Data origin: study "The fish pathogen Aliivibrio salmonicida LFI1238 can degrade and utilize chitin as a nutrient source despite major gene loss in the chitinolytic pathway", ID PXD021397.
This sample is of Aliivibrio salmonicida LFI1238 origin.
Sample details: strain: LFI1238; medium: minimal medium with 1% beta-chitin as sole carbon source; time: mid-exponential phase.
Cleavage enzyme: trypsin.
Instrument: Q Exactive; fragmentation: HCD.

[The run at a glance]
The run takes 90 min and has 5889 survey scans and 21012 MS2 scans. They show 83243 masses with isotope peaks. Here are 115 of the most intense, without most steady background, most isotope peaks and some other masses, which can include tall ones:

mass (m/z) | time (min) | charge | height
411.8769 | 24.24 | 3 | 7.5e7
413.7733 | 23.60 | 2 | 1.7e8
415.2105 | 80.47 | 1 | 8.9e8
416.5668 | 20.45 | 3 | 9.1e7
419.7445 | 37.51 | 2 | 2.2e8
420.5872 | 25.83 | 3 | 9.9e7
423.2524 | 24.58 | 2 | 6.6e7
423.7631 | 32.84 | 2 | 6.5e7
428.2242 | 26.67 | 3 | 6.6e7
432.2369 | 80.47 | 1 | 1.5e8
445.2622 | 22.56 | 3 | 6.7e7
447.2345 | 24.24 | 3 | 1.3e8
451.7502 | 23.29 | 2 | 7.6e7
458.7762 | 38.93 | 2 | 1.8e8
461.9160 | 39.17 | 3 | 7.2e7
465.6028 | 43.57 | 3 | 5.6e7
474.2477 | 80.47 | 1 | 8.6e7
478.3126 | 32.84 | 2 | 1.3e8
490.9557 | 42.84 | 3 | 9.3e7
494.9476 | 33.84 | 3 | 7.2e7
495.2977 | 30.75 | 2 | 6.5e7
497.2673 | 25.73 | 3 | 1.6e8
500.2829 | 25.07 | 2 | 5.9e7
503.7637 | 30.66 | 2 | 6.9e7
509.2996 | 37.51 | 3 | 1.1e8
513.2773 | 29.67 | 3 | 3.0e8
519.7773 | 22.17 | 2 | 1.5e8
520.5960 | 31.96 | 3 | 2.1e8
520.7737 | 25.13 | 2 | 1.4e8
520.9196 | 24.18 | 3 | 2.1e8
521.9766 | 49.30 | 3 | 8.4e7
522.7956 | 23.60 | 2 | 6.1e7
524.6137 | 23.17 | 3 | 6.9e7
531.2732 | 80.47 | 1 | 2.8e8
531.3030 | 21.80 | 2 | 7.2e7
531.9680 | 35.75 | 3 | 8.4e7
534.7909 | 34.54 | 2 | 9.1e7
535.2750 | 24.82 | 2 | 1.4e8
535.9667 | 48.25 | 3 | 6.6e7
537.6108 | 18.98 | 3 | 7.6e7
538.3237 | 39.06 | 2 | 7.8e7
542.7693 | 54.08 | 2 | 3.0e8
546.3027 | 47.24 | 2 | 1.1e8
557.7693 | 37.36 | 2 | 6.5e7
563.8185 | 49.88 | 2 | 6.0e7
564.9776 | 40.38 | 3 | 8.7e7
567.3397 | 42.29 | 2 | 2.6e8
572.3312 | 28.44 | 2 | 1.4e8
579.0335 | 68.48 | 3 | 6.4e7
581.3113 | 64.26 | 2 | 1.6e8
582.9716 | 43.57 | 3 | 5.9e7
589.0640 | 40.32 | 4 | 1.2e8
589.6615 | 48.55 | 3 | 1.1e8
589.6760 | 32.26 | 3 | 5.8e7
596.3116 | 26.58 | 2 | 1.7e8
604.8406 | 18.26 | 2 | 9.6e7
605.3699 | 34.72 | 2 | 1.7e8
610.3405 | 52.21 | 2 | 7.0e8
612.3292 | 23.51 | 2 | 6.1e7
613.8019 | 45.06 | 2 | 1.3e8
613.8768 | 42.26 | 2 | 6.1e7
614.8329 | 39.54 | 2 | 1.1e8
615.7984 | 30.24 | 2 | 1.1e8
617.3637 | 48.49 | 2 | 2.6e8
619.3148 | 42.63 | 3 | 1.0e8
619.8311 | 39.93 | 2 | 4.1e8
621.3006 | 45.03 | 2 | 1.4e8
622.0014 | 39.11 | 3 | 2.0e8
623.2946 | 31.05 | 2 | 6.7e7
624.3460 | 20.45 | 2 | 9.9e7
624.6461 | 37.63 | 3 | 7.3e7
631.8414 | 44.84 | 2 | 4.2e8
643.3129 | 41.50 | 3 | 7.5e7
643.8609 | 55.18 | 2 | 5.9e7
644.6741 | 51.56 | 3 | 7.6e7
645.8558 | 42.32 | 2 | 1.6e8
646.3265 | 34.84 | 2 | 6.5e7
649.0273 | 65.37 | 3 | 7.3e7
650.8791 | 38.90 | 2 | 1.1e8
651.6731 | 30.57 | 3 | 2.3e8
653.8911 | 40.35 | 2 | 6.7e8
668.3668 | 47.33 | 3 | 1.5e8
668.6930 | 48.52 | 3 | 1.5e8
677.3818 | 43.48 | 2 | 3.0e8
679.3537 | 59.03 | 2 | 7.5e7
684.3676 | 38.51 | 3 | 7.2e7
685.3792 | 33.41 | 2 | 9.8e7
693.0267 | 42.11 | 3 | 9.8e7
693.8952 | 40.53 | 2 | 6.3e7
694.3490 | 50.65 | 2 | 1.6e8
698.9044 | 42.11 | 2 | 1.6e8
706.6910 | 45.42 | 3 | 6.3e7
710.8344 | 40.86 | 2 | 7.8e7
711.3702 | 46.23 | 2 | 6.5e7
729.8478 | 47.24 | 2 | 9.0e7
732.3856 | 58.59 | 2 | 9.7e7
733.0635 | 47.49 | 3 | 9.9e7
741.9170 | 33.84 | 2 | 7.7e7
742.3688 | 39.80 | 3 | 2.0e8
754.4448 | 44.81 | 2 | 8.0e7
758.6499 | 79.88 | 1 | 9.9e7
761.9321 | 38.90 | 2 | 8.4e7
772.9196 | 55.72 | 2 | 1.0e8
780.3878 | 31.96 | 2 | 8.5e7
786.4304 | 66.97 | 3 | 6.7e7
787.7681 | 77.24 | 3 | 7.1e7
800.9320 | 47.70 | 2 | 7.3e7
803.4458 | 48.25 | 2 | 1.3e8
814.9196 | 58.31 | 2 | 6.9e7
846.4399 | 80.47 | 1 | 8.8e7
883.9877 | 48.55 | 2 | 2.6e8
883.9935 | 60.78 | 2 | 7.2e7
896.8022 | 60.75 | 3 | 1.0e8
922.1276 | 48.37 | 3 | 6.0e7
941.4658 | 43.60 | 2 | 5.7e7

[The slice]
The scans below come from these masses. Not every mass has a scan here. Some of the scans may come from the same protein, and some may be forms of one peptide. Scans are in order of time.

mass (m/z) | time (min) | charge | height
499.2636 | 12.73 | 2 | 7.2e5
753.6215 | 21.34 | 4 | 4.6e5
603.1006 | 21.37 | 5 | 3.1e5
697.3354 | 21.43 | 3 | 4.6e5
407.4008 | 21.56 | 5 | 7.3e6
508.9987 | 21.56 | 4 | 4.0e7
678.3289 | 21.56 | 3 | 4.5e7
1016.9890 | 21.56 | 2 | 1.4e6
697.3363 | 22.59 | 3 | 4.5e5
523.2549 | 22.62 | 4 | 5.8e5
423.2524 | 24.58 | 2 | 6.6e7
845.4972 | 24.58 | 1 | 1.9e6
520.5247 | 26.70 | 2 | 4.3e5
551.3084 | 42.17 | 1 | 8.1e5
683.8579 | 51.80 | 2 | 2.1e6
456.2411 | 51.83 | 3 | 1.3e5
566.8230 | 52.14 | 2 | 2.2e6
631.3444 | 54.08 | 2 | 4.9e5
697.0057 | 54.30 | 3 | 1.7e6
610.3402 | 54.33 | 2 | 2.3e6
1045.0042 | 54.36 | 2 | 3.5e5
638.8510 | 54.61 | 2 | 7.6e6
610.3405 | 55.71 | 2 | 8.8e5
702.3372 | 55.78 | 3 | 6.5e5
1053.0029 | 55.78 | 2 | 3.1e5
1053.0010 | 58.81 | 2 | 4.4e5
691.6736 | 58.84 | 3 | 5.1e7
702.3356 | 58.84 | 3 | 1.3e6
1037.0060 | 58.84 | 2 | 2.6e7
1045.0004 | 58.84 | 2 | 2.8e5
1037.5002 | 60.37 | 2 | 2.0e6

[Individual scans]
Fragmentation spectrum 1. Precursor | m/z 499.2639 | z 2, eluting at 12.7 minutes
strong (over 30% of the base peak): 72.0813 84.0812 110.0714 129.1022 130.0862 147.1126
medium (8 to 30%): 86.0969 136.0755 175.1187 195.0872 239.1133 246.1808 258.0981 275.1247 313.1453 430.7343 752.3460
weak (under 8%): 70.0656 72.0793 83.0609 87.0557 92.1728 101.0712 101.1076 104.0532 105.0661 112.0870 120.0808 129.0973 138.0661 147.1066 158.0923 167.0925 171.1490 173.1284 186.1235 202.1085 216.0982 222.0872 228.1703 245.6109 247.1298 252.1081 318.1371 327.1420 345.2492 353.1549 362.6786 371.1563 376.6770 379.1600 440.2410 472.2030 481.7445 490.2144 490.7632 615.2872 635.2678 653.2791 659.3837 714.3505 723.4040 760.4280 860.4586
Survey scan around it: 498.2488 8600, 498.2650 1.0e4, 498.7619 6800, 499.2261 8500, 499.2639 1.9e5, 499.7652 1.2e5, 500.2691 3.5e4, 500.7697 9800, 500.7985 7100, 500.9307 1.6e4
First choice: HHNTYVVK
Match confidence: confident, 99%
Competing matches: none found
Labelled peaks:
mz,ion
147.1126,y1
246.1808,y2
345.2492,y3
723.4040,y6
860.4586,y7
430.7343,y7 2+
275.1247,b2
490.2144,b4
245.6109,b4 2+
653.2791,b5
327.1420,b5 2+
752.3460,b6
376.6770,b6 2+
129.1022,y1-H2O
130.0862,y1-NH3
228.1703,y2-H2O
371.1563,b3-H2O
472.2030,b4-H2O
635.2678,b5-H2O
318.1371,b5-H2O 2+
247.1298,a2
216.0982,internal-NT
252.1081,internal-HN
353.1549,internal-HNT
379.1600,internal-NTY
72.0813,immonium V
84.0812,immonium K-NH3
87.0557,immonium N
101.1076,immonium K
110.0714,immonium H
136.0755,immonium Y

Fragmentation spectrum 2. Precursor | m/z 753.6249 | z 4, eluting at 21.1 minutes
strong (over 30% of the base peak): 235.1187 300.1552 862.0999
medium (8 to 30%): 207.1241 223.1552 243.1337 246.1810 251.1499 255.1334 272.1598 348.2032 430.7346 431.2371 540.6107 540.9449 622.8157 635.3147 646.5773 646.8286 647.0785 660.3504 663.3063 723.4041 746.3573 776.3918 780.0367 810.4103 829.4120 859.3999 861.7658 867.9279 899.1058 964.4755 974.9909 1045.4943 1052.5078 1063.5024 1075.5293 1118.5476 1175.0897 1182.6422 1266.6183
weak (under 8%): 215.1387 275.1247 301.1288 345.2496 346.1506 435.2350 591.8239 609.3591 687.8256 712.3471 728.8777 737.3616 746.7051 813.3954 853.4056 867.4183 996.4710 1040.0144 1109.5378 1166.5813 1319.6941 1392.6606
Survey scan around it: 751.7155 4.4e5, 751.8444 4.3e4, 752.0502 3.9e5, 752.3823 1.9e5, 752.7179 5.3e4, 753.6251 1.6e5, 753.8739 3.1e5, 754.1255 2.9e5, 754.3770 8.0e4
Relative to scan 1, this peptide measures about 2013.96 Da heavier. The peaks in common include that scan's y2, y3, y6 and y7 2+.
First choice: DALEPHISAETLDYHHGKHHNTYVVK
Match confidence: confident, 99%
Competing matches: none found
Labelled peaks:
mz,ion
246.1810,y2
345.2496,y3
609.3591,y5
723.4041,y6
430.7346,y7 2+
1182.6422,y10
591.8239,y10 2+
1319.6941,y11
660.3504,y11 2+
728.8777,y12 2+
810.4103,y13 2+
540.6107,y13 3+
867.9279,y14 2+
974.9909,y16 2+
1118.5476,y19 2+
1175.0897,y20 2+
829.4120,y21 3+
861.7658,y22 3+
300.1552,b3
663.3063,b6
776.3918,b7
1063.5024,b10
1392.6606,b13
1109.5378,y19-H2O 2+
1166.5813,y20-NH3 2+
1045.4943,b10-H2O
687.8256,b13-H2O 2+
272.1598,a3
635.3147,a6
207.1241,internal-PH-CO
215.1387,internal-TL
223.1552,internal-HI-CO
235.1187,internal-PH
243.1337,internal-LE
251.1499,internal-HI
275.1247,internal-HH
301.1288,internal-YH
348.2032,internal-PHI
435.2350,internal-PHIS
540.9449,y13 3+ isotope
862.0999,y22 3+ isotope

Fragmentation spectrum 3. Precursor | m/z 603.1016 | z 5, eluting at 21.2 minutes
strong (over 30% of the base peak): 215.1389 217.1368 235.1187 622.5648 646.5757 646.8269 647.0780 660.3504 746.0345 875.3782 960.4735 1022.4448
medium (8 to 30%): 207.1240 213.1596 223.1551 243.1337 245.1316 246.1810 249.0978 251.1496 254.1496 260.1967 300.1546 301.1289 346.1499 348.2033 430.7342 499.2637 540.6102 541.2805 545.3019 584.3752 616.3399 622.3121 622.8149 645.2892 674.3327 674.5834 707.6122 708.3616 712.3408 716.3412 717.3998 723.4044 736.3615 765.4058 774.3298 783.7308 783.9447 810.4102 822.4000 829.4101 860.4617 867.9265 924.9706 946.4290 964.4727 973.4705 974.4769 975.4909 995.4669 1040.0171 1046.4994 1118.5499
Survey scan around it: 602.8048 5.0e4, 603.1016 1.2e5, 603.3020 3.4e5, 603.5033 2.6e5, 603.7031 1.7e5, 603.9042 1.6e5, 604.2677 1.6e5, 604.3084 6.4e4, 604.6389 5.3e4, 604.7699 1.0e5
The same neutral mass as scan 2, at another charge and at about the same time. Recurring here: that scan's y6, y7 2+, y11 2+, y13 2+, y13 3+, y14 2+, y19 2+ and y21 3+.
First choice: DALEPHISAETLDYHHGKHHNTYVVK
Match confidence: probable, 90%
Competing matches: none found
Labelled peaks:
mz,ion
246.1810,y2
723.4044,y6
860.4617,y7
430.7342,y7 2+
499.2637,y8 2+
660.3504,y11 2+
810.4102,y13 2+
540.6102,y13 3+
867.9265,y14 2+
1118.5499,y19 2+
746.0345,y19 3+
783.7308,y20 3+
829.4101,y21 3+
300.1546,b3
348.2033,internal-PHI

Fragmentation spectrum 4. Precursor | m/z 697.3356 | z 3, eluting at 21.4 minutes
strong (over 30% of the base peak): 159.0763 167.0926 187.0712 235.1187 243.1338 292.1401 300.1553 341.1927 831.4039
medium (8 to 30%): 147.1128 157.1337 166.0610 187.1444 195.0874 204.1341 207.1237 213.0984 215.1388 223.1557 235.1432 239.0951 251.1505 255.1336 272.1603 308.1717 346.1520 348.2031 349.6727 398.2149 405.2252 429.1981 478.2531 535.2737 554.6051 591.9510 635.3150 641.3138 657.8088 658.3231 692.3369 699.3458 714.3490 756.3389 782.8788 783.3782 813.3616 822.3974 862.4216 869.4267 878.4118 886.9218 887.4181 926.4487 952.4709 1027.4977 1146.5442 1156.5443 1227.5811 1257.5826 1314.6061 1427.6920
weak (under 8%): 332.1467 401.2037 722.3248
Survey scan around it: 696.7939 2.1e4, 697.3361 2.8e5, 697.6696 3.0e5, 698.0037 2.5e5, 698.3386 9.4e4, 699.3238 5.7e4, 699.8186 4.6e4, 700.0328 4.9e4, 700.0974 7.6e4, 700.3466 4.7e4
First choice: DALEPHISAETLDYHH[+57.0215]GK
Match confidence: unlikely, 30%
Competing matches: DALEPHISAETLDYH[+57.0215]HGK [unlikely, 25%]; DALEPHISAETLD[+57.0215]YHHGK [unlikely, 15%]
The site of the modification is ambiguous.
Labelled peaks (top candidate):
mz,ion
147.1128,y1
204.1341,y2
398.2149,y3
535.2737,y4
349.6727,y5 2+
813.3616,y6
926.4487,y7
1027.4977,y8
1156.5443,y9
1227.5811,y10
1314.6061,y11
657.8088,y11 2+
1427.6920,y12
714.3490,y12 2+
782.8788,y13 2+
831.4039,y14 2+
952.4709,y16 2+
635.3150,y16 3+
187.0712,b2
300.1553,b3
429.1981,b4
822.3974,y14-H2O 2+
886.9218,y15-H2O 2+
887.4181,y15-NH3 2+
1146.5442,b11-H2O
159.0763,a2
272.1603,a3
401.2037,a4
187.1444,internal-TL-CO
207.1237,internal-PH-CO
215.1388,internal-TL
223.1557,internal-HI-CO
235.1187,internal-PH
243.1338,internal-LE
251.1505,internal-HI
332.1467,internal-HH[+57.0215]
348.2031,internal-PHI
783.3782,y13 2+ isotope

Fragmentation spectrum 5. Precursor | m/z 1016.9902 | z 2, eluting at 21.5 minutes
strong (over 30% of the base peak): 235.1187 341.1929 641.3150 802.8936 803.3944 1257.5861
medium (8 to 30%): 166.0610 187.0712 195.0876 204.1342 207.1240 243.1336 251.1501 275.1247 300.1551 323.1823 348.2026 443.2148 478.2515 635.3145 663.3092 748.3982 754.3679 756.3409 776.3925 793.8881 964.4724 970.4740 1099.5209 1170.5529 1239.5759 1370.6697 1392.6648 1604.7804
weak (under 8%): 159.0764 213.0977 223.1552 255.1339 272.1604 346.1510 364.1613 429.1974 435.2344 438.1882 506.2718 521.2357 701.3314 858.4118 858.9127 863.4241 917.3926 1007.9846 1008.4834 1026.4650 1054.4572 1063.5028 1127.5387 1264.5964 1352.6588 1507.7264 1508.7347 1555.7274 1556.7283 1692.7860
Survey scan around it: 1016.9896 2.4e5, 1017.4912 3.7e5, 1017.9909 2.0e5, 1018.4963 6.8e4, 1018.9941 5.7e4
Compared with scan 2, this peptide measures about 978.50 Da lighter. Recurring here: that scan's b3, b6, b7, b10 and b13. Shifted by that mass: scan 2's y10 to 204.1342 (y2 here), y11 to 341.1929 (y3 here).
First choice: DALEPHISAETLDYHHGK
Match confidence: confident, 99%
Competing matches: none found
Labelled peaks:
mz,ion
204.1342,y2
341.1929,y3
478.2515,y4
641.3150,y5
756.3409,y6
970.4740,y8
1099.5209,y9
1170.5529,y10
1257.5861,y11
1370.6697,y12
1507.7264,y13
754.3679,y13 2+
1604.7804,y14
802.8936,y14 2+
187.0712,b2
300.1551,b3
429.1974,b4
663.3092,b6
776.3925,b7
863.4241,b8
1063.5028,b10
1392.6648,b13
1555.7274,b14
1692.7860,b15
323.1823,y3-H2O
1239.5759,y11-H2O
1352.6588,y12-H2O
793.8881,y14-H2O 2+
858.4118,y15-H2O 2+
159.0764,a2
272.1604,a3
635.3145,a6
748.3982,a7
1007.9846,p-H2O 2+
1008.4834,p-NH3 2+
195.0876,internal-HG
207.1240,internal-PH-CO
223.1552,internal-HI-CO
235.1187,internal-PH
243.1336,internal-LE
251.1501,internal-HI
275.1247,internal-HH
346.1510,internal-EPH-H2O
348.2026,internal-PHI
364.1613,internal-EPH
435.2344,internal-PHIS
438.1882,internal-YHH
506.2718,internal-PHISA
803.3944,y14 2+ isotope
858.9127,y15-H2O 2+ isotope
1508.7347,y13 isotope
1556.7283,b14 isotope

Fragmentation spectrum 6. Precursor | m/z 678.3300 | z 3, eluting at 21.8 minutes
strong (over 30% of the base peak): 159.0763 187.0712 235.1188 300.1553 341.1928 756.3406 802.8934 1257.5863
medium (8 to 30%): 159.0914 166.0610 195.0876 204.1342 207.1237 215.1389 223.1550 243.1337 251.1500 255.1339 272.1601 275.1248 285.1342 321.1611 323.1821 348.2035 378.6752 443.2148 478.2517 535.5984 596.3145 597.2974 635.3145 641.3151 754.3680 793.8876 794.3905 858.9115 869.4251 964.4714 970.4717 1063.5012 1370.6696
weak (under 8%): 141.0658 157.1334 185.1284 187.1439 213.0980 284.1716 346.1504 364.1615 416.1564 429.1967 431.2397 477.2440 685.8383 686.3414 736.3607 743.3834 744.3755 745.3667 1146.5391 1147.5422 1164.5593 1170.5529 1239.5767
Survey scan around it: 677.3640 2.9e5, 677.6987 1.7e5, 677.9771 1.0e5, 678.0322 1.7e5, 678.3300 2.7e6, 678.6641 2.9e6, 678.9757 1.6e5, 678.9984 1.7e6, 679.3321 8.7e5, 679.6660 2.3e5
The same neutral mass as scan 5, at another charge and at about the same time. Recurring here: that scan's y5, y6, y8, y10, y11, y12, y13 2+ and y14 2+.
First choice: DALEPHISAETLDYHHGK
Match confidence: confident, 99%
Competing matches: none found
Labelled peaks:
mz,ion
204.1342,y2
341.1928,y3
478.2517,y4
641.3151,y5
321.1611,y5 2+
756.3406,y6
378.6752,y6 2+
869.4251,y7
970.4717,y8
1170.5529,y10
1257.5863,y11
1370.6696,y12
685.8383,y12 2+
754.3680,y13 2+
802.8934,y14 2+
187.0712,b2
300.1553,b3
429.1967,b4
1063.5012,b10
1164.5593,b11
323.1821,y3-H2O
1239.5767,y11-H2O
745.3667,y13-H2O 2+
793.8876,y14-H2O 2+
1146.5391,b11-H2O
159.0763,a2
272.1601,a3
157.1334,internal-AL-CO
185.1284,internal-AL
187.1439,internal-TL-CO
195.0876,internal-HG
207.1237,internal-PH-CO
215.1389,internal-TL
223.1550,internal-HI-CO
235.1188,internal-PH
243.1337,internal-LE
251.1500,internal-HI
275.1248,internal-HH
346.1504,internal-EPH-H2O
348.2035,internal-PHI
364.1615,internal-EPH
416.1564,internal-DYH
477.2440,internal-LEPH
635.3145,internal-PHISAE
686.3414,y12 2+ isotope
794.3905,y14-H2O 2+ isotope
1147.5422,b11-H2O isotope

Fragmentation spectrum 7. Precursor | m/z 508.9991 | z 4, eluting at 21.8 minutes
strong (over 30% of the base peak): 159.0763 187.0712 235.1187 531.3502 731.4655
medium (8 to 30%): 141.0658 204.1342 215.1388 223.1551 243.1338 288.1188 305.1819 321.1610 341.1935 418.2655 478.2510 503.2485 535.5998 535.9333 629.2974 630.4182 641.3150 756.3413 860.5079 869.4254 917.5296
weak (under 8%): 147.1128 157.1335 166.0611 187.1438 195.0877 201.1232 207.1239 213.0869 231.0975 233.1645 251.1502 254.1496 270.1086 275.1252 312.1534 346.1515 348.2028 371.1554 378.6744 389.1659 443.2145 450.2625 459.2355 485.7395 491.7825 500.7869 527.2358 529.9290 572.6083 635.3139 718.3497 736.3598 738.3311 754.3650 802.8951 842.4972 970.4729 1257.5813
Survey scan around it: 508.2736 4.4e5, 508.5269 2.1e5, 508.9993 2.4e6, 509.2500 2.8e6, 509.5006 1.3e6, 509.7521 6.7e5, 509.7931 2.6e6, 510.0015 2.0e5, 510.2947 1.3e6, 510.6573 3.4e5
The same neutral mass as scan 6, in a different charge state and at about the same time. The peaks in common include that scan's y5 2+, y6, y6 2+, y7, y8, y11, y13 2+ and y14 2+.
First choice: DALEPHISAETLDYHHGK
Match confidence: confident, 99%
Competing matches: none found
Labelled peaks:
mz,ion
147.1128,y1
204.1342,y2
341.1935,y3
478.2510,y4
641.3150,y5
321.1610,y5 2+
756.3413,y6
378.6744,y6 2+
869.4254,y7
970.4729,y8
485.7395,y8 2+
1257.5813,y11
629.2974,y11 2+
754.3650,y13 2+
503.2485,y13 3+
802.8951,y14 2+
535.5998,y14 3+
187.0712,b2
738.3311,y6-H2O
159.0763,a2
270.1086,internal-SAE-H2O
288.1188,internal-SAE
348.2028,internal-PHI
389.1659,internal-SAET
635.3139,internal-PHISAE
535.9333,y14 3+ isotope

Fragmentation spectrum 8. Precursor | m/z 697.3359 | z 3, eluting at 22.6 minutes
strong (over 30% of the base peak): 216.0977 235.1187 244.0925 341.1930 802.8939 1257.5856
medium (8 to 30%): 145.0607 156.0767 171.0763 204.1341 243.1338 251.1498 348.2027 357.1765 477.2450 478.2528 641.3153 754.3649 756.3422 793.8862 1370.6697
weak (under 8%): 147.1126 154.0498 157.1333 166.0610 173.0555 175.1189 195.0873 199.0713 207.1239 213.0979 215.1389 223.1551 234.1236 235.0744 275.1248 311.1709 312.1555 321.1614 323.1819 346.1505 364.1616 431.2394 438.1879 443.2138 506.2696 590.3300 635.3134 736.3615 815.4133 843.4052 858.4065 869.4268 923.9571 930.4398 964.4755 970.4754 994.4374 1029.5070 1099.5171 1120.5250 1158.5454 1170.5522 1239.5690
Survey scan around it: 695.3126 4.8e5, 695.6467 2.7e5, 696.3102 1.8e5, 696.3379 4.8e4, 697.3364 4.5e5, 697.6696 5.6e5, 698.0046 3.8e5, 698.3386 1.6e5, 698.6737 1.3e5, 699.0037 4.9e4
Against scan 6, this peptide measures about 57.02 Da heavier. Recurring here: scan 6's y6, y7, y8, y10, y11, y12, y13 2+ and y14 2+. Shifted by that mass: scan 6's b2 to 244.0925, b3 to 357.1765, b10 to 1120.5250.
First choice: [+57.0215]-DALEPHISAETLDYHHGK
Match confidence: probable, 85%
Competing matches: none found
Labelled peaks:
mz,ion
147.1126,y1
204.1341,y2
341.1930,y3
478.2528,y4
641.3153,y5
321.1614,y5 2+
756.3422,y6
869.4268,y7
970.4754,y8
1099.5171,y9
1170.5522,y10
1257.5856,y11
1370.6697,y12
754.3649,y13 2+
802.8939,y14 2+
923.9571,y16 2+
173.0555,b1
244.0925,b2
357.1765,b3
1120.5250,b10
323.1819,y3-H2O
1239.5690,y11-H2O
793.8862,y14-H2O 2+
858.4065,y15-H2O 2+
145.0607,a1
216.0977,a2
195.0873,internal-HG
207.1239,internal-PH-CO
215.1389,internal-TL
223.1551,internal-HI-CO
235.1187,internal-PH
243.1338,internal-LE
251.1498,internal-HI
275.1248,internal-HH
346.1505,internal-EPH-H2O
348.2027,internal-PHI
364.1616,internal-EPH
438.1879,internal-YHH
477.2450,internal-LEPH
506.2696,internal-PHISA
635.3134,internal-PHISAE

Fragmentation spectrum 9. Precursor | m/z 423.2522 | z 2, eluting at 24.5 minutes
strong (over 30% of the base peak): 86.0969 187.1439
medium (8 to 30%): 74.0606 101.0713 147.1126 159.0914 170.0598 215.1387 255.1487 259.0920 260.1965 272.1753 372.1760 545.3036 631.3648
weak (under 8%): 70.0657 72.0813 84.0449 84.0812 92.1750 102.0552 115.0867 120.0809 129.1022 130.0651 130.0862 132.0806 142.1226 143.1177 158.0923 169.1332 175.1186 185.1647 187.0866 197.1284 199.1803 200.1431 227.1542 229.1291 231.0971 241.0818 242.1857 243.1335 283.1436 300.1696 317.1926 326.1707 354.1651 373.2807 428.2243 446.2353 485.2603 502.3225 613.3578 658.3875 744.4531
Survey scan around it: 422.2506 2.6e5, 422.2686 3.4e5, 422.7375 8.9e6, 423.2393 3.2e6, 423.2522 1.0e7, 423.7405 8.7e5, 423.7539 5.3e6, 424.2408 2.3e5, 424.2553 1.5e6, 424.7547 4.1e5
First choice: TLEEIIK
Match confidence: confident, 99%
Competing matches: none found
Labelled peaks:
mz,ion
147.1126,y1
260.1965,y2
373.2807,y3
502.3225,y4
631.3648,y5
744.4531,y6
215.1387,b2
129.1022,y1-H2O
130.0862,y1-NH3
242.1857,y2-H2O
613.3578,y5-H2O
197.1284,b2-H2O
326.1707,b3-H2O
74.0606,a1
187.1439,a2
231.0971,internal-EE-CO
241.0818,internal-EE-H2O
243.1335,internal-LE
259.0920,internal-EE
354.1651,internal-LEE-H2O
372.1760,internal-LEE
485.2603,internal-LEEI
84.0449,immonium E-H2O
84.0812,immonium K-NH3
86.0969,immonium L/I
102.0552,immonium E
Another precursor seems to contribute: WLVEAAR, 2+, precursor 422.74. Ions: y1 175.1186, b2 300.1696, y3 317.1926, y4 446.2353, y5 545.3036, y6 658.3875

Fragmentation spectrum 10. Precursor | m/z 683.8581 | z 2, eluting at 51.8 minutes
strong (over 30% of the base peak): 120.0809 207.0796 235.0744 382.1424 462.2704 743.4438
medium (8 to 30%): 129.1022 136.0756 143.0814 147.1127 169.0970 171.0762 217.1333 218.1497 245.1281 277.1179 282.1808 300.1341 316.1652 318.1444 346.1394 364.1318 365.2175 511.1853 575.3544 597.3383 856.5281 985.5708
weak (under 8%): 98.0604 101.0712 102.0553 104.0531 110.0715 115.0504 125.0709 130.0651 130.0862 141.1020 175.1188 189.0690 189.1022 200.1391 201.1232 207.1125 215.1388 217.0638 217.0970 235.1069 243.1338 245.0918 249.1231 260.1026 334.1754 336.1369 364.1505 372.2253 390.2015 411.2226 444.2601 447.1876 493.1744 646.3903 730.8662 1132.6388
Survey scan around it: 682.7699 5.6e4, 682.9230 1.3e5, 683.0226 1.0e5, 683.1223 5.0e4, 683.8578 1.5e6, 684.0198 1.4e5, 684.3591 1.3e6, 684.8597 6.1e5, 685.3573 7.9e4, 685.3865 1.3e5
First choice: M[+15.9949]SFELPALPFAK
Match confidence: confident, 99%
Competing matches: none found
Labelled peaks:
mz,ion
147.1127,y1
218.1497,y2
365.2175,y3
462.2704,y4
575.3544,y5
646.3903,y6
743.4438,y7
372.2253,y7 2+
856.5281,y8
985.5708,y9
1132.6388,y10
235.0744,b2
382.1424,b3
511.1853,b4
129.1022,y1-H2O
130.0862,y1-NH3
200.1391,y2-H2O
201.1232,y2-NH3
444.2601,y4-H2O
171.0762,b2-CH4SO
217.0638,b2-H2O
318.1444,b3-CH4SO
364.1318,b3-H2O
447.1876,b4-CH4SO
493.1744,b4-H2O
207.0796,a2
141.1020,internal-PA-CO
169.0970,internal-PA
207.1125,internal-SF-CO
215.1388,internal-EL-CO
217.0970,internal-SF-H2O
217.1333,internal-PF-CO
235.1069,internal-SF
243.1338,internal-EL
245.1281,internal-PF
249.1231,internal-FE-CO
277.1179,internal-FE
282.1808,internal-LPA
316.1652,internal-PFA
346.1394,internal-SFE-H2O
364.1505,internal-SFE
390.2015,internal-FEL
411.2226,internal-ELPA
597.3383,internal-PALPFA
102.0553,immonium E
104.0531,immonium M
120.0809,immonium F

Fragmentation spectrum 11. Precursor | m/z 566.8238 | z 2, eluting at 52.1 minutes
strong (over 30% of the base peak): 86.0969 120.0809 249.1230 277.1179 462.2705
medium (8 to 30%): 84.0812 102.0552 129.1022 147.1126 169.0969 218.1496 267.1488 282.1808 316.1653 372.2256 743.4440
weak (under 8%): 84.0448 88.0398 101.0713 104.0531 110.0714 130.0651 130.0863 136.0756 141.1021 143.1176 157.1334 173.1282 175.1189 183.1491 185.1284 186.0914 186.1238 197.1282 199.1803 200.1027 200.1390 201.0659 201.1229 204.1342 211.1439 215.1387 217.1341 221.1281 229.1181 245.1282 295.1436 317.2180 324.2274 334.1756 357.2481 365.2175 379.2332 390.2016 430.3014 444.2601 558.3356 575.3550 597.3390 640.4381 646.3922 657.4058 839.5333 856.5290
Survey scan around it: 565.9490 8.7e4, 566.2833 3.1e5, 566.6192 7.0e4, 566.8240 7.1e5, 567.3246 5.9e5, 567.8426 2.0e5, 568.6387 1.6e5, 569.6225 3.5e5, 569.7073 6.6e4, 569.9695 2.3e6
Relative to scan 10, this peptide measures about 234.07 Da lighter. Recurring here: that scan's y2, y3, y4, y5, y6, y7, y7 2+ and y8. Moved by the same mass: that scan's b4 to 277.1179 (b2 here).
First choice: FELPALPFAK
Match confidence: confident, 99%
Competing matches: none found
Labelled peaks:
mz,ion
147.1126,y1
218.1496,y2
365.2175,y3
462.2705,y4
575.3550,y5
646.3922,y6
743.4440,y7
372.2256,y7 2+
856.5290,y8
277.1179,b2
390.2016,b3
129.1022,y1-H2O
130.0863,y1-NH3
200.1390,y2-H2O
201.1229,y2-NH3
444.2601,y4-H2O
249.1230,a2
141.1021,internal-PA-CO
157.1334,internal-AL-CO
169.0969,internal-PA
183.1491,internal-LP-CO
185.1284,internal-AL
211.1439,internal-LP
217.1341,internal-PF-CO
245.1282,internal-PF
282.1808,internal-LPA
316.1653,internal-PFA
379.2332,internal-PALP
597.3390,internal-PALPFA
84.0448,immonium E-H2O
84.0812,immonium K-NH3
86.0969,immonium L/I
102.0552,immonium E
120.0809,immonium F

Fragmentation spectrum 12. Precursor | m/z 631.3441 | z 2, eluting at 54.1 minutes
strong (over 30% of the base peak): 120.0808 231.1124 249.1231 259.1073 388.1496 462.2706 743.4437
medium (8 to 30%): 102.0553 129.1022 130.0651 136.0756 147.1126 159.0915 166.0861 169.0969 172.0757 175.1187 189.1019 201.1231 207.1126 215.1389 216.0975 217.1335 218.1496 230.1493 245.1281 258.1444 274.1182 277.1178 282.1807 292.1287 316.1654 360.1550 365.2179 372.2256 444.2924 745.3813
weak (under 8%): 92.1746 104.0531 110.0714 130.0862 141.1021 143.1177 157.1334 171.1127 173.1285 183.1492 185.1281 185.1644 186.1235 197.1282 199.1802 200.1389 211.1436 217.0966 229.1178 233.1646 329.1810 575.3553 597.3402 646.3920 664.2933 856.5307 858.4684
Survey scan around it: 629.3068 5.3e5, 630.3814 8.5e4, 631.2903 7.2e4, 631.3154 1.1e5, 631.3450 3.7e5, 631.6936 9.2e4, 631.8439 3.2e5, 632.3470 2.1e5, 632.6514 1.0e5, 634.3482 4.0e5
Relative to scan 11, this peptide measures about 129.04 Da heavier. Shared peaks include that scan's y2, y3, y4, y5, y6, y7, y7 2+ and y8.
First choice: [+42.0106]-SFELPALPFAK
Match confidence: confident, 99%
Competing matches: none found
Labelled peaks:
mz,ion
147.1126,y1
218.1496,y2
365.2179,y3
462.2706,y4
575.3553,y5
646.3920,y6
743.4437,y7
372.2256,y7 2+
856.5307,y8
277.1178,b2
129.1022,y1-H2O
130.0862,y1-NH3
200.1389,y2-H2O
201.1231,y2-NH3
259.1073,b2-H2O
388.1496,b3-H2O
102.0553,a1
249.1231,a2
141.1021,internal-PA-CO
157.1334,internal-AL-CO
169.0969,internal-PA
183.1492,internal-LP-CO
185.1281,internal-AL
211.1436,internal-LP
217.1335,internal-PF-CO
245.1281,internal-PF
282.1807,internal-LPA
316.1654,internal-PFA
597.3402,internal-PALPFA
120.0808,immonium F
Another precursor seems to contribute: GSFLIDADGLVR, 2+, precursor 631.84. Ions: y1 175.1187, b3 292.1287, y4 444.2924, y7 745.3813, y8 858.4684

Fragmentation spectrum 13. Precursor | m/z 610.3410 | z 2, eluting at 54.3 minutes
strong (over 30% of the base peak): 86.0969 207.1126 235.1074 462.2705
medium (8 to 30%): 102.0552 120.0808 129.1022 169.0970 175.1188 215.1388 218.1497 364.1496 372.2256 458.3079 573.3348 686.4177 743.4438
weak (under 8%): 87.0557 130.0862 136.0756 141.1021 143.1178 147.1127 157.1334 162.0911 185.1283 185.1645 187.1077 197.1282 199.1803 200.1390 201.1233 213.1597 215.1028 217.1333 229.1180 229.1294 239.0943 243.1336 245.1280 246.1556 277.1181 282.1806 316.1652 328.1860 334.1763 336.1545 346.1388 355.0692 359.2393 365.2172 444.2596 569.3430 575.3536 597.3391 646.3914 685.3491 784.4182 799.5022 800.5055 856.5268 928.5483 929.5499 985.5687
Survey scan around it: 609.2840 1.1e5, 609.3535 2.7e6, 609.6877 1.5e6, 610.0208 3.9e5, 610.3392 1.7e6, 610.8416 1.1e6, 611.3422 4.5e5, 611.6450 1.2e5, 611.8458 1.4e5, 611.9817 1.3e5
Against scan 12, this peptide measures about 42.01 Da lighter. Shared peaks include scan 12's y2, y3, y4, y5, y6, y7, y7 2+ and y8. Shifted by that mass: scan 12's b2 to 235.1074.
First choice: SFELPALPFAK
Match confidence: confident, 99%
Competing matches: none found
Labelled peaks:
mz,ion
147.1127,y1
218.1497,y2
365.2172,y3
462.2705,y4
575.3536,y5
646.3914,y6
743.4438,y7
372.2256,y7 2+
856.5268,y8
985.5687,y9
235.1074,b2
364.1496,b3
129.1022,y1-H2O
130.0862,y1-NH3
200.1390,y2-H2O
201.1233,y2-NH3
444.2596,y4-H2O
346.1388,b3-H2O
207.1126,a2
336.1545,a3
141.1021,internal-PA-CO
169.0970,internal-PA
215.1388,internal-EL-CO
217.1333,internal-PF-CO
243.1336,internal-EL
245.1280,internal-PF
277.1181,internal-FE
282.1806,internal-LPA
316.1652,internal-PFA
597.3391,internal-PALPFA
86.0969,immonium L/I
102.0552,immonium E
120.0808,immonium F
Another precursor seems to contribute: LADKQEVLELIDVIAR, 3+, precursor 609.02. Ions: y1 175.1188, b2 185.1283, y2 246.1556, y3 359.2393, y4 458.3079, y5 573.3348, b6 685.3491, y6 686.4177, b7 784.4182, y7 799.5022, y8 928.5483

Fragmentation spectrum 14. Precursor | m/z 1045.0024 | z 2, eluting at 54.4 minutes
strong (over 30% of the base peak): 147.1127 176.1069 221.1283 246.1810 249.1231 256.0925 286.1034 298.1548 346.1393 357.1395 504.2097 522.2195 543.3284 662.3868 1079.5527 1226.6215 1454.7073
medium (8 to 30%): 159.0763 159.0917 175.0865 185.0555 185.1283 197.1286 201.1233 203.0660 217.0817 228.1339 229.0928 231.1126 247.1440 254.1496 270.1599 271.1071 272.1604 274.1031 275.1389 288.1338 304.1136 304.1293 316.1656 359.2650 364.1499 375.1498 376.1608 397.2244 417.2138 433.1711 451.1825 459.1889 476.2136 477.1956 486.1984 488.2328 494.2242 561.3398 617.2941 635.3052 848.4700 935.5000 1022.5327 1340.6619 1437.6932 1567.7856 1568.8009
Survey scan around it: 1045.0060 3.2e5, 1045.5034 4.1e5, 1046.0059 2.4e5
First choice: FTDSAINNFGSSWTW[+15.9949]LVK
Match confidence: probable, 90%
Competing matches: none found
Labelled peaks:
mz,ion
147.1127,y1
246.1810,y2
359.2650,y3
561.3398,y4
662.3868,y5
848.4700,y6
935.5000,y7
1022.5327,y8
1079.5527,y9
1226.6215,y10
1340.6619,y11
1454.7073,y12
1567.7856,y13
249.1231,b2
364.1499,b3
451.1825,b4
522.2195,b5
635.3052,b6
543.3284,y4-H2O
231.1126,b2-H2O
346.1393,b3-H2O
433.1711,b4-H2O
504.2097,b5-H2O
617.2941,b6-H2O
221.1283,a2
494.2242,a5
159.0763,internal-SA
185.0555,internal-DS-H2O
185.1283,internal-AI
203.0660,internal-DS
217.0817,internal-TD
228.1339,internal-IN
229.0928,internal-NN
254.1496,internal-SAI-H2O
256.0925,internal-DSA-H2O
272.1604,internal-SAI
274.1031,internal-DSA
286.1034,internal-TDS-H2O
288.1338,internal-WT
304.1136,internal-TDS
304.1293,internal-TW[+15.9949]
316.1656,internal-W[+15.9949]L
375.1498,internal-TDSA
376.1608,internal-NNF
417.2138,internal-TW[+15.9949]L
159.0917,immonium W
1568.8009,y13 isotope

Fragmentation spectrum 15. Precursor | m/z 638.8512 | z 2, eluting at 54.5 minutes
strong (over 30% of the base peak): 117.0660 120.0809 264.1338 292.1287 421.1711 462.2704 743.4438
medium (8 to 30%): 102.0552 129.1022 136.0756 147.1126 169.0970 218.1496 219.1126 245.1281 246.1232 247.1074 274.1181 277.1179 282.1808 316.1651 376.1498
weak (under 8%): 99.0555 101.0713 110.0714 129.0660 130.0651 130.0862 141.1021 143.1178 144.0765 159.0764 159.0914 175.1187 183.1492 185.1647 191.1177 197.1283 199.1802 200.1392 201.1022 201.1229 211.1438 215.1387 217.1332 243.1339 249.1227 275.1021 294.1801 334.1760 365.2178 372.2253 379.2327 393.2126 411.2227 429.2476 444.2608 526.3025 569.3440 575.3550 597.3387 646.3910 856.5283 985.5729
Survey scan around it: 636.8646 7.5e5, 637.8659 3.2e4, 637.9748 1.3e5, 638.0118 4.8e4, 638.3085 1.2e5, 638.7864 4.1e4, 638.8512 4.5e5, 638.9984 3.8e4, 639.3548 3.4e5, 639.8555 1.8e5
Relative to scan 13, this peptide measures about 57.02 Da heavier. Shared peaks include scan 13's y3, y4, y5, y6, y7, y7 2+, y8 and y9. Shifted by that mass: that scan's b2 to 292.1287, b3 to 421.1711.
First choice: [+57.0215]-SFELPALPFAK
Match confidence: likely, 70%
Competing matches: none found
Labelled peaks:
mz,ion
147.1126,y1
218.1496,y2
365.2178,y3
462.2704,y4
575.3550,y5
646.3910,y6
743.4438,y7
372.2253,y7 2+
856.5283,y8
985.5729,y9
292.1287,b2
421.1711,b3
129.1022,y1-H2O
130.0862,y1-NH3
200.1392,y2-H2O
201.1229,y2-NH3
444.2608,y4-H2O
274.1181,b2-H2O
117.0660,a1
264.1338,a2
141.1021,internal-PA-CO
169.0970,internal-PA
183.1492,internal-LP-CO
191.1177,internal-FA-CO
211.1438,internal-LP
215.1387,internal-EL-CO
217.1332,internal-PF-CO
219.1126,internal-FA
243.1339,internal-EL
245.1281,internal-PF
249.1227,internal-FE-CO
277.1179,internal-FE
282.1808,internal-LPA
316.1651,internal-PFA
379.2327,internal-PALP
411.2227,internal-ELPA
429.2476,internal-ALPF
526.3025,internal-PALPF
597.3387,internal-PALPFA
102.0552,immonium E
120.0809,immonium F

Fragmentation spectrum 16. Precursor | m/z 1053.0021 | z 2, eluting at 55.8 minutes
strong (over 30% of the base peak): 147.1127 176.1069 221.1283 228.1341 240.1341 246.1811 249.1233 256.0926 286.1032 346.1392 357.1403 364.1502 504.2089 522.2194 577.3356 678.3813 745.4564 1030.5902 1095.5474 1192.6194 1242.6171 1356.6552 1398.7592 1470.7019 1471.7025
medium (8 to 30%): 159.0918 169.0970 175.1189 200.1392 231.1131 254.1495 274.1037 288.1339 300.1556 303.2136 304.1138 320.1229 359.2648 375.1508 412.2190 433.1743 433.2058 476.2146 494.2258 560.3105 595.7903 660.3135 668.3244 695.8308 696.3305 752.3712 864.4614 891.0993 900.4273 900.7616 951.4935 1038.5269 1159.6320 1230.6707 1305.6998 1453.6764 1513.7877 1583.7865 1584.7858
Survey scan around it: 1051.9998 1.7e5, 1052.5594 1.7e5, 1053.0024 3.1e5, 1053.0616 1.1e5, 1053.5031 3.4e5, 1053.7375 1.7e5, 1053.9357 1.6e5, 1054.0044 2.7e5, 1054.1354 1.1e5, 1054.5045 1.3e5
Compared with scan 14, the neutral mass is about 16.00 Da heavier. The peaks in common include that scan's b2, b3, b5, y1, y2 and y3. Moved by the same mass: scan 14's y4 to 577.3356, y5 to 678.3813, y6 to 864.4614, y7 to 951.4935, y8 to 1038.5269.
First choice: FTDSAINNFGSSWTW[+31.9898]LVK
Match confidence: probable, 90%
Competing matches: none found
Labelled peaks:
mz,ion
147.1127,y1
246.1811,y2
359.2648,y3
577.3356,y4
678.3813,y5
864.4614,y6
951.4935,y7
1038.5269,y8
1095.5474,y9
1242.6171,y10
1356.6552,y11
1470.7019,y12
1583.7865,y13
249.1233,b2
364.1502,b3
522.2194,b5
560.3105,y4-NH3
1453.6764,y12-NH3
231.1131,b2-H2O
346.1392,b3-H2O
433.1743,b4-H2O
504.2089,b5-H2O
221.1283,a2
494.2258,a5
200.1392,internal-IN-CO
228.1341,internal-IN
256.0926,internal-DSA-H2O
274.1037,internal-DSA
286.1032,internal-TDS-H2O
288.1339,internal-WT
304.1138,internal-TDS
320.1229,internal-TW[+31.9898]
375.1508,internal-TDSA
433.2058,internal-TW[+31.9898]L
159.0918,immonium W
1471.7025,y12 isotope
1584.7858,y13 isotope

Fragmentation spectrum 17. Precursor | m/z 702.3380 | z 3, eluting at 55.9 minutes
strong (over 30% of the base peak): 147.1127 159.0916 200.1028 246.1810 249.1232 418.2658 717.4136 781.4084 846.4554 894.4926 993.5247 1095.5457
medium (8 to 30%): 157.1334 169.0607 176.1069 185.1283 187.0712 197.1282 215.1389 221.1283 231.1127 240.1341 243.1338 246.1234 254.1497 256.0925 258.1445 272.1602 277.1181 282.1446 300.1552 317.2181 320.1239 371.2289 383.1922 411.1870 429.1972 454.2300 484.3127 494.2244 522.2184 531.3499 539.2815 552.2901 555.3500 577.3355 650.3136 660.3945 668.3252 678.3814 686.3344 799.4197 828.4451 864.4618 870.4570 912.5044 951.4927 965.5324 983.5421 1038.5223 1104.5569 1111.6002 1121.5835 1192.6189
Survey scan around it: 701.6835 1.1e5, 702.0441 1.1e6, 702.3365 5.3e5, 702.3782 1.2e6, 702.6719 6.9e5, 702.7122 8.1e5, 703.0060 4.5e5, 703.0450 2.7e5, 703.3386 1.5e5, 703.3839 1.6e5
The same neutral mass as scan 16, in a different charge state and at about the same time. The peaks in common include that scan's y1, y2, y4, y5, y6, y7, y8 and y9.
First choice: FTDSAINNFGSSWTW[+31.9898]LVK
Match confidence: probable, 85%
Competing matches: none found
Labelled peaks:
mz,ion
147.1127,y1
246.1810,y2
577.3355,y4
678.3814,y5
864.4618,y6
951.4927,y7
1038.5223,y8
1095.5457,y9
249.1232,b2
522.2184,b5
846.4554,y6-H2O
231.1127,b2-H2O
221.1283,a2
494.2244,a5
254.1497,internal-SAI-H2O
272.1602,internal-SAI
159.0916,immonium W

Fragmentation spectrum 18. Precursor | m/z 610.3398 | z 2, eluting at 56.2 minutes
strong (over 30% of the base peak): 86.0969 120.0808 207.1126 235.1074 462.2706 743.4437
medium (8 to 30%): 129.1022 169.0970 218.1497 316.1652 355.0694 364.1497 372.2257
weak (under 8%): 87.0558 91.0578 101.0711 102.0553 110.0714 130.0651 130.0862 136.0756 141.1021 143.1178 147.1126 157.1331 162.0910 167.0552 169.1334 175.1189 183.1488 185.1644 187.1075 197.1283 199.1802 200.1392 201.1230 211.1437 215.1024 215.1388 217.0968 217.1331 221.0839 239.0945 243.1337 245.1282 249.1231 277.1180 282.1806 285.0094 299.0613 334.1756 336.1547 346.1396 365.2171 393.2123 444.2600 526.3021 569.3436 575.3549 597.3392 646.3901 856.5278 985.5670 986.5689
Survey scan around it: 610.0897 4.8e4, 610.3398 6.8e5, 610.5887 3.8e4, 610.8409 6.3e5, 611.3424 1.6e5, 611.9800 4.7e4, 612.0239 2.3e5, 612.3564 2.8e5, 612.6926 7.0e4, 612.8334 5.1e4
Same precursor as scan 13, but 2 min later. Shared peaks include scan 13's y3, y4, y5, y6, y7, y7 2+, y8 and y9.
First choice: SFELPALPFAK
Match confidence: confident, 99%
Competing matches: none found
Labelled peaks:
mz,ion
147.1126,y1
218.1497,y2
365.2171,y3
462.2706,y4
575.3549,y5
646.3901,y6
743.4437,y7
372.2257,y7 2+
856.5278,y8
985.5670,y9
235.1074,b2
364.1497,b3
129.1022,y1-H2O
130.0862,y1-NH3
200.1392,y2-H2O
201.1230,y2-NH3
444.2600,y4-H2O
217.0968,b2-H2O
346.1396,b3-H2O
207.1126,a2
336.1547,a3
141.1021,internal-PA-CO
169.0970,internal-PA
183.1488,internal-LP-CO
211.1437,internal-LP
215.1388,internal-EL-CO
217.1331,internal-PF-CO
243.1337,internal-EL
245.1282,internal-PF
249.1231,internal-FE-CO
277.1180,internal-FE
282.1806,internal-LPA
316.1652,internal-PFA
526.3021,internal-PALPF
597.3392,internal-PALPFA
86.0969,immonium L/I
102.0553,immonium E
120.0808,immonium F
986.5689,y9 isotope

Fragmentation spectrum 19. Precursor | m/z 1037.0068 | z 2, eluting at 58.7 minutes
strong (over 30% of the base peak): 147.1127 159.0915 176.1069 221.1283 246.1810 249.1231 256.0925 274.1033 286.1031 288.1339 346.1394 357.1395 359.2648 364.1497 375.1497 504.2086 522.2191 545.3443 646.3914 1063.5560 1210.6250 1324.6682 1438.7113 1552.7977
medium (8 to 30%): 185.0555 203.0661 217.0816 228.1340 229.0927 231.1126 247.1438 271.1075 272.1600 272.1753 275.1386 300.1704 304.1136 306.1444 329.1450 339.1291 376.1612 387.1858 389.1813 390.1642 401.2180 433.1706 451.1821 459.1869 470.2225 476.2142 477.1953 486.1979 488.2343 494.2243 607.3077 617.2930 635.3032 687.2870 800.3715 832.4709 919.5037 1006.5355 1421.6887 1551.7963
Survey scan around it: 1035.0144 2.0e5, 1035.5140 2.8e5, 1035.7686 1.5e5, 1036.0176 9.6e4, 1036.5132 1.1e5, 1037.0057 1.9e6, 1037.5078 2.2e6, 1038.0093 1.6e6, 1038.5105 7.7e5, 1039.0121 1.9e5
Compared with scan 14, this peptide measures about 15.99 Da lighter. Shared peaks include scan 14's b2, b3, b4, b5, b6, y1, y2 and y3. Shifted by that mass: scan 14's y4 to 545.3443, y5 to 646.3914, y6 to 832.4709, y7 to 919.5037, y8 to 1006.5355.
First choice: FTDSAINNFGSSWTWLVK
Match confidence: confident, 99%
Competing matches: none found
Labelled peaks:
mz,ion
147.1127,y1
246.1810,y2
359.2648,y3
545.3443,y4
646.3914,y5
832.4709,y6
919.5037,y7
1006.5355,y8
1063.5560,y9
1210.6250,y10
1324.6682,y11
1438.7113,y12
1551.7963,y13
249.1231,b2
364.1497,b3
451.1821,b4
522.2191,b5
635.3032,b6
1421.6887,y12-NH3
231.1126,b2-H2O
346.1394,b3-H2O
433.1706,b4-H2O
504.2086,b5-H2O
617.2930,b6-H2O
221.1283,a2
494.2243,a5
607.3077,a6
185.0555,internal-DS-H2O
203.0661,internal-DS
217.0816,internal-TD
228.1340,internal-IN
229.0927,internal-NN
256.0925,internal-DSA-H2O
272.1600,internal-SAI
272.1753,internal-WL-CO
274.1033,internal-DSA
286.1031,internal-TDS-H2O
288.1339,internal-WT
300.1704,internal-WL
304.1136,internal-TDS
375.1497,internal-TDSA
376.1612,internal-NNF
387.1858,internal-DSAI
401.2180,internal-TWL
159.0915,immonium W
1552.7977,y13 isotope

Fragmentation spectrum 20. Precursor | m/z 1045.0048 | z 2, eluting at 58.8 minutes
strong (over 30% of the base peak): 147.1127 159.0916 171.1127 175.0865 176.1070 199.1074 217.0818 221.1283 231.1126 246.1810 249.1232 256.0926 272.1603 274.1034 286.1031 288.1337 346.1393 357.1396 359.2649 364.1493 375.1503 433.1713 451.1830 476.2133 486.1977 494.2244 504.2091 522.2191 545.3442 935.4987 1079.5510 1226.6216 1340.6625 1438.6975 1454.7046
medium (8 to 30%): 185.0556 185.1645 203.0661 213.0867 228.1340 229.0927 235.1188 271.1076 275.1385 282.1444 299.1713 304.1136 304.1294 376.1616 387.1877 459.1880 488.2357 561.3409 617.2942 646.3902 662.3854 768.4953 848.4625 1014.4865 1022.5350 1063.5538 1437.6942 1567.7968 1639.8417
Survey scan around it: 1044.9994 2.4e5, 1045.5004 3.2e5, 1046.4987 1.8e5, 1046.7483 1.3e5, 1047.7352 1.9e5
First choice: FTDSAINNFGSSW[+15.9949]TWLVK
Match confidence: possible, 50%
Competing matches: FTDSAINNFGSSWTW[+15.9949]LVK [unlikely, 25%]
The site of the modification is ambiguous.
Labelled peaks (top candidate):
mz,ion
147.1127,y1
246.1810,y2
359.2649,y3
545.3442,y4
646.3902,y5
848.4625,y6
935.4987,y7
1022.5350,y8
1079.5510,y9
1226.6216,y10
1340.6625,y11
1454.7046,y12
1567.7968,y13
249.1232,b2
364.1493,b3
451.1830,b4
522.2191,b5
231.1126,b2-H2O
346.1393,b3-H2O
433.1713,b4-H2O
504.2091,b5-H2O
617.2942,b6-H2O
221.1283,a2
494.2244,a5
185.0556,internal-DS-H2O
203.0661,internal-DS
217.0818,internal-TD
228.1340,internal-IN
229.0927,internal-NN
256.0926,internal-DSA-H2O
272.1603,internal-SAI
274.1034,internal-DSA
286.1031,internal-TDS-H2O
288.1337,internal-TW
299.1713,internal-AIN
304.1136,internal-TDS
304.1294,internal-W[+15.9949]T
375.1503,internal-TDSA
376.1616,internal-NNF
387.1877,internal-DSAI
159.0916,immonium W

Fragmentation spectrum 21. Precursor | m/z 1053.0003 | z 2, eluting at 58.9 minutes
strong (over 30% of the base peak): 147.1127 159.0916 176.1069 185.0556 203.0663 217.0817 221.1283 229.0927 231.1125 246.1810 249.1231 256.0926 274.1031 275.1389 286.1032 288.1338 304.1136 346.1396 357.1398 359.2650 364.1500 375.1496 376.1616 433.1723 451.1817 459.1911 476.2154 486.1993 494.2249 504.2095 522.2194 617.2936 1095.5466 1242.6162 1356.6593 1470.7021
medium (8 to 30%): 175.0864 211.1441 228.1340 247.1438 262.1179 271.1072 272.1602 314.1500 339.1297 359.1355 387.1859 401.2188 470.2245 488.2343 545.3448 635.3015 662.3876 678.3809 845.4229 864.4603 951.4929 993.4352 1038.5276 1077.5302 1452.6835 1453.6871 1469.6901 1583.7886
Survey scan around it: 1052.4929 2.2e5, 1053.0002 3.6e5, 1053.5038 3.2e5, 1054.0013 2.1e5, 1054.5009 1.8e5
First choice: FTDSAINNFGSSW[+31.9898]TWLVK
Match confidence: unlikely, 30%
Competing matches: FTDSAINNFGSSWTW[+31.9898]LVK [unlikely, 30%]
The site of the modification is ambiguous.
Labelled peaks (top candidate):
mz,ion
147.1127,y1
246.1810,y2
359.2650,y3
545.3448,y4
864.4603,y6
951.4929,y7
1038.5276,y8
1095.5466,y9
1242.6162,y10
1356.6593,y11
1470.7021,y12
1583.7886,y13
249.1231,b2
364.1500,b3
451.1817,b4
522.2194,b5
635.3015,b6
1077.5302,y9-H2O
1452.6835,y12-H2O
231.1125,b2-H2O
346.1396,b3-H2O
433.1723,b4-H2O
504.2095,b5-H2O
617.2936,b6-H2O
993.4352,b9-NH3
221.1283,a2
494.2249,a5
185.0556,internal-DS-H2O
203.0663,internal-DS
217.0817,internal-TD
228.1340,internal-IN
229.0927,internal-NN
256.0926,internal-DSA-H2O
262.1179,internal-NF
272.1602,internal-SAI
274.1031,internal-DSA
286.1032,internal-TDS-H2O
288.1338,internal-TW
304.1136,internal-TDS
375.1496,internal-TDSA
376.1616,internal-NNF
387.1859,internal-DSAI
401.2188,internal-TWL
159.0916,immonium W
1453.6871,y12-H2O isotope

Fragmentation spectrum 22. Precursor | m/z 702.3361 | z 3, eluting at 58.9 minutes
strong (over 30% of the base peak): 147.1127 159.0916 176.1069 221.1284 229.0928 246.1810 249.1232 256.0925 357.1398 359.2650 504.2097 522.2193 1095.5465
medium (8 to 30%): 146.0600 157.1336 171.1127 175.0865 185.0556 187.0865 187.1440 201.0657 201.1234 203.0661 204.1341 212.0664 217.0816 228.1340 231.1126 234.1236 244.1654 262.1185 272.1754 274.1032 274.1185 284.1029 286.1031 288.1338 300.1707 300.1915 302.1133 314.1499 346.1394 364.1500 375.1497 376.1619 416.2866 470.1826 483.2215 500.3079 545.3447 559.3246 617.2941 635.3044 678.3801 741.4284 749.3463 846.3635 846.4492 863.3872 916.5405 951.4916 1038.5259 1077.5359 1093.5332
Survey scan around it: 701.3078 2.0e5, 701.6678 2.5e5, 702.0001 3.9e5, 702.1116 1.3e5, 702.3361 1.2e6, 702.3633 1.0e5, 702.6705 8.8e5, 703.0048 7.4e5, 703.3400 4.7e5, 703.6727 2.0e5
First choice: FTDSAINNFGSSWTW[+31.9898]LVK
Match confidence: unlikely, 35%
Competing matches: FTDSAINNFGSSW[+31.9898]TWLVK [unlikely, 30%]
The site of the modification is ambiguous.
Labelled peaks (top candidate):
mz,ion
147.1127,y1
246.1810,y2
359.2650,y3
678.3801,y5
951.4916,y7
1038.5259,y8
1095.5465,y9
249.1232,b2
364.1500,b3
522.2193,b5
635.3044,b6
749.3463,b7
863.3872,b8
559.3246,y4-H2O
846.4492,y6-H2O
1077.5359,y9-H2O
231.1126,b2-H2O
346.1394,b3-H2O
504.2097,b5-H2O
617.2941,b6-H2O
846.3635,b8-NH3
221.1284,a2
185.0556,internal-DS-H2O
203.0661,internal-DS
217.0816,internal-TD
228.1340,internal-IN
229.0928,internal-NN
234.1236,internal-NF-CO
256.0925,internal-DSA-H2O
262.1185,internal-NF
274.1032,internal-DSA
274.1185,internal-SW
288.1338,internal-WT
375.1497,internal-TDSA
376.1619,internal-NNF
159.0916,immonium W

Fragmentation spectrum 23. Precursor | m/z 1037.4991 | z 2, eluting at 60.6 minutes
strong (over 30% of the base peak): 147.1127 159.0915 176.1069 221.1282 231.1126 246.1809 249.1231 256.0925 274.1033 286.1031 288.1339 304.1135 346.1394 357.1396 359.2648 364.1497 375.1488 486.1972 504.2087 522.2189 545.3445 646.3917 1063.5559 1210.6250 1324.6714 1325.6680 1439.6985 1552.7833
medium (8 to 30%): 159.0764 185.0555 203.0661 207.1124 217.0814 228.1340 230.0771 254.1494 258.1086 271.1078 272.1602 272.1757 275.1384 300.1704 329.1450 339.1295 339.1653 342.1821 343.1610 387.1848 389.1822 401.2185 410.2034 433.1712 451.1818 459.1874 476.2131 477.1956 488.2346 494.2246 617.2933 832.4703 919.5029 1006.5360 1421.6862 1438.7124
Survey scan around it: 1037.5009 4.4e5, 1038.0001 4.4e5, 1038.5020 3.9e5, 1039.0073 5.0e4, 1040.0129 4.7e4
Against scan 19, the neutral mass is about 0.98 Da heavier. The peaks in common include that scan's y4, y5, y6, y7, y8, y9, y10 and y11. Moved by the same mass: that scan's y12 to 1439.6985, y13 to 1552.7833.
First choice: FTDSAIN[+0.9840]NFGSSWTWLVK
Match confidence: likely, 75%
Competing matches: FTDSAINN[+0.9840]FGSSWTWLVK [unlikely, 25%]
The site of the modification is ambiguous.
Labelled peaks (top candidate):
mz,ion
147.1127,y1
246.1809,y2
359.2648,y3
545.3445,y4
646.3917,y5
832.4703,y6
919.5029,y7
1006.5360,y8
1063.5559,y9
1210.6250,y10
1324.6714,y11
1439.6985,y12
1552.7833,y13
249.1231,b2
364.1497,b3
451.1818,b4
522.2189,b5
1421.6862,y12-H2O
231.1126,b2-H2O
346.1394,b3-H2O
433.1712,b4-H2O
504.2087,b5-H2O
617.2933,b6-H2O
221.1282,a2
494.2246,a5
159.0764,internal-SA
185.0555,internal-DS-H2O
203.0661,internal-DS
217.0814,internal-TD
230.0771,internal-N[+0.9840]N
254.1494,internal-SAI-H2O
256.0925,internal-DSA-H2O
272.1602,internal-SAI
272.1757,internal-WL-CO
274.1033,internal-DSA
286.1031,internal-TDS-H2O
288.1339,internal-WT
300.1704,internal-WL
304.1135,internal-TDS
343.1610,internal-IN[+0.9840]N
375.1488,internal-TDSA
387.1848,internal-DSAI
401.2185,internal-TWL
159.0915,immonium W
1325.6680,y11 isotope

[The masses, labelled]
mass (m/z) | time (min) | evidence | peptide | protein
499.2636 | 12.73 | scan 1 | HHNTYVVK | sodB
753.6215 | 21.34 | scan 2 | DALEPHISAETLDYHHGKHHNTYVVK | sodB
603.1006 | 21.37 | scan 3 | DALEPHISAETLDYHHGKHHNTYVVK | sodB
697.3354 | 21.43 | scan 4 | DALEPHISAETLDYHH[+57.0215]GK (only a guess) | sodB, if the peptide is right
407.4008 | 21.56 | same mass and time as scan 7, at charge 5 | DALEPHISAETLDYHHGK | sodB
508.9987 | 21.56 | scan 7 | DALEPHISAETLDYHHGK | sodB
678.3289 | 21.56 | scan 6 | DALEPHISAETLDYHHGK | sodB
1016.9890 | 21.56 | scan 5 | DALEPHISAETLDYHHGK | sodB
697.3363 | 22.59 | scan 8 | [+57.0215]-DALEPHISAETLDYHHGK | sodB
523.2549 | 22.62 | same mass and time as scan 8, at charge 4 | [+57.0215]-DALEPHISAETLDYHHGK | sodB
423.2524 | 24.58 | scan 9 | TLEEIIK | sodB
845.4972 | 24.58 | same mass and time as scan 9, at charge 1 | TLEEIIK | sodB
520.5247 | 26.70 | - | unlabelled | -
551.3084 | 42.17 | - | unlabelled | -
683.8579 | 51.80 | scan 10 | M[+15.9949]SFELPALPFAK | sodB
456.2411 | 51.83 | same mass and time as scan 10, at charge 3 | M[+15.9949]SFELPALPFAK | sodB
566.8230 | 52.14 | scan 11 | FELPALPFAK | sodB
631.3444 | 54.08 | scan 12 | [+42.0106]-SFELPALPFAK | sodB
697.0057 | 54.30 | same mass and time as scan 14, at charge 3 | FTDSAINNFGSSWTW[+15.9949]LVK | sodB
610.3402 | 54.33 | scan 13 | SFELPALPFAK | sodB
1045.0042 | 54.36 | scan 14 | FTDSAINNFGSSWTW[+15.9949]LVK | sodB
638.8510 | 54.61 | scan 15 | [+57.0215]-SFELPALPFAK (uncertain) | sodB, if the peptide is right
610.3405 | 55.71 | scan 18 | SFELPALPFAK | sodB
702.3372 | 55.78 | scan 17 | FTDSAINNFGSSWTW[+31.9898]LVK | sodB
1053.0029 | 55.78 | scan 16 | FTDSAINNFGSSWTW[+31.9898]LVK | sodB
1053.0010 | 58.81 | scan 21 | FTDSAINNFGSSW[+31.9898]TWLVK (only a guess) | sodB, if the peptide is right
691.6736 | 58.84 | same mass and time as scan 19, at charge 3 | FTDSAINNFGSSWTWLVK | sodB
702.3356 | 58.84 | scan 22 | FTDSAINNFGSSWTW[+31.9898]LVK (only a guess) | sodB, if the peptide is right
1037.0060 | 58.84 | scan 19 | FTDSAINNFGSSWTWLVK | sodB
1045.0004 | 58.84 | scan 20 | FTDSAINNFGSSW[+15.9949]TWLVK (only a guess) | sodB, if the peptide is right
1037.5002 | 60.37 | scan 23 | FTDSAIN[+0.9840]NFGSSWTWLVK (site uncertain) | sodB

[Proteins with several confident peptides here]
- Scans 1, 2, 3, 5, 6, 7, 8, 9, 10, 11, 12, 13, 14, 16, 17, 18, 19 and 23: 8 peptides of Superoxide dismutase (sodB, B6ENP9). These scans cover residues 1-38, 52-58 and 111-128 of its 194 residues. Scans 4, 15, 20, 21 and 22 may belong here too.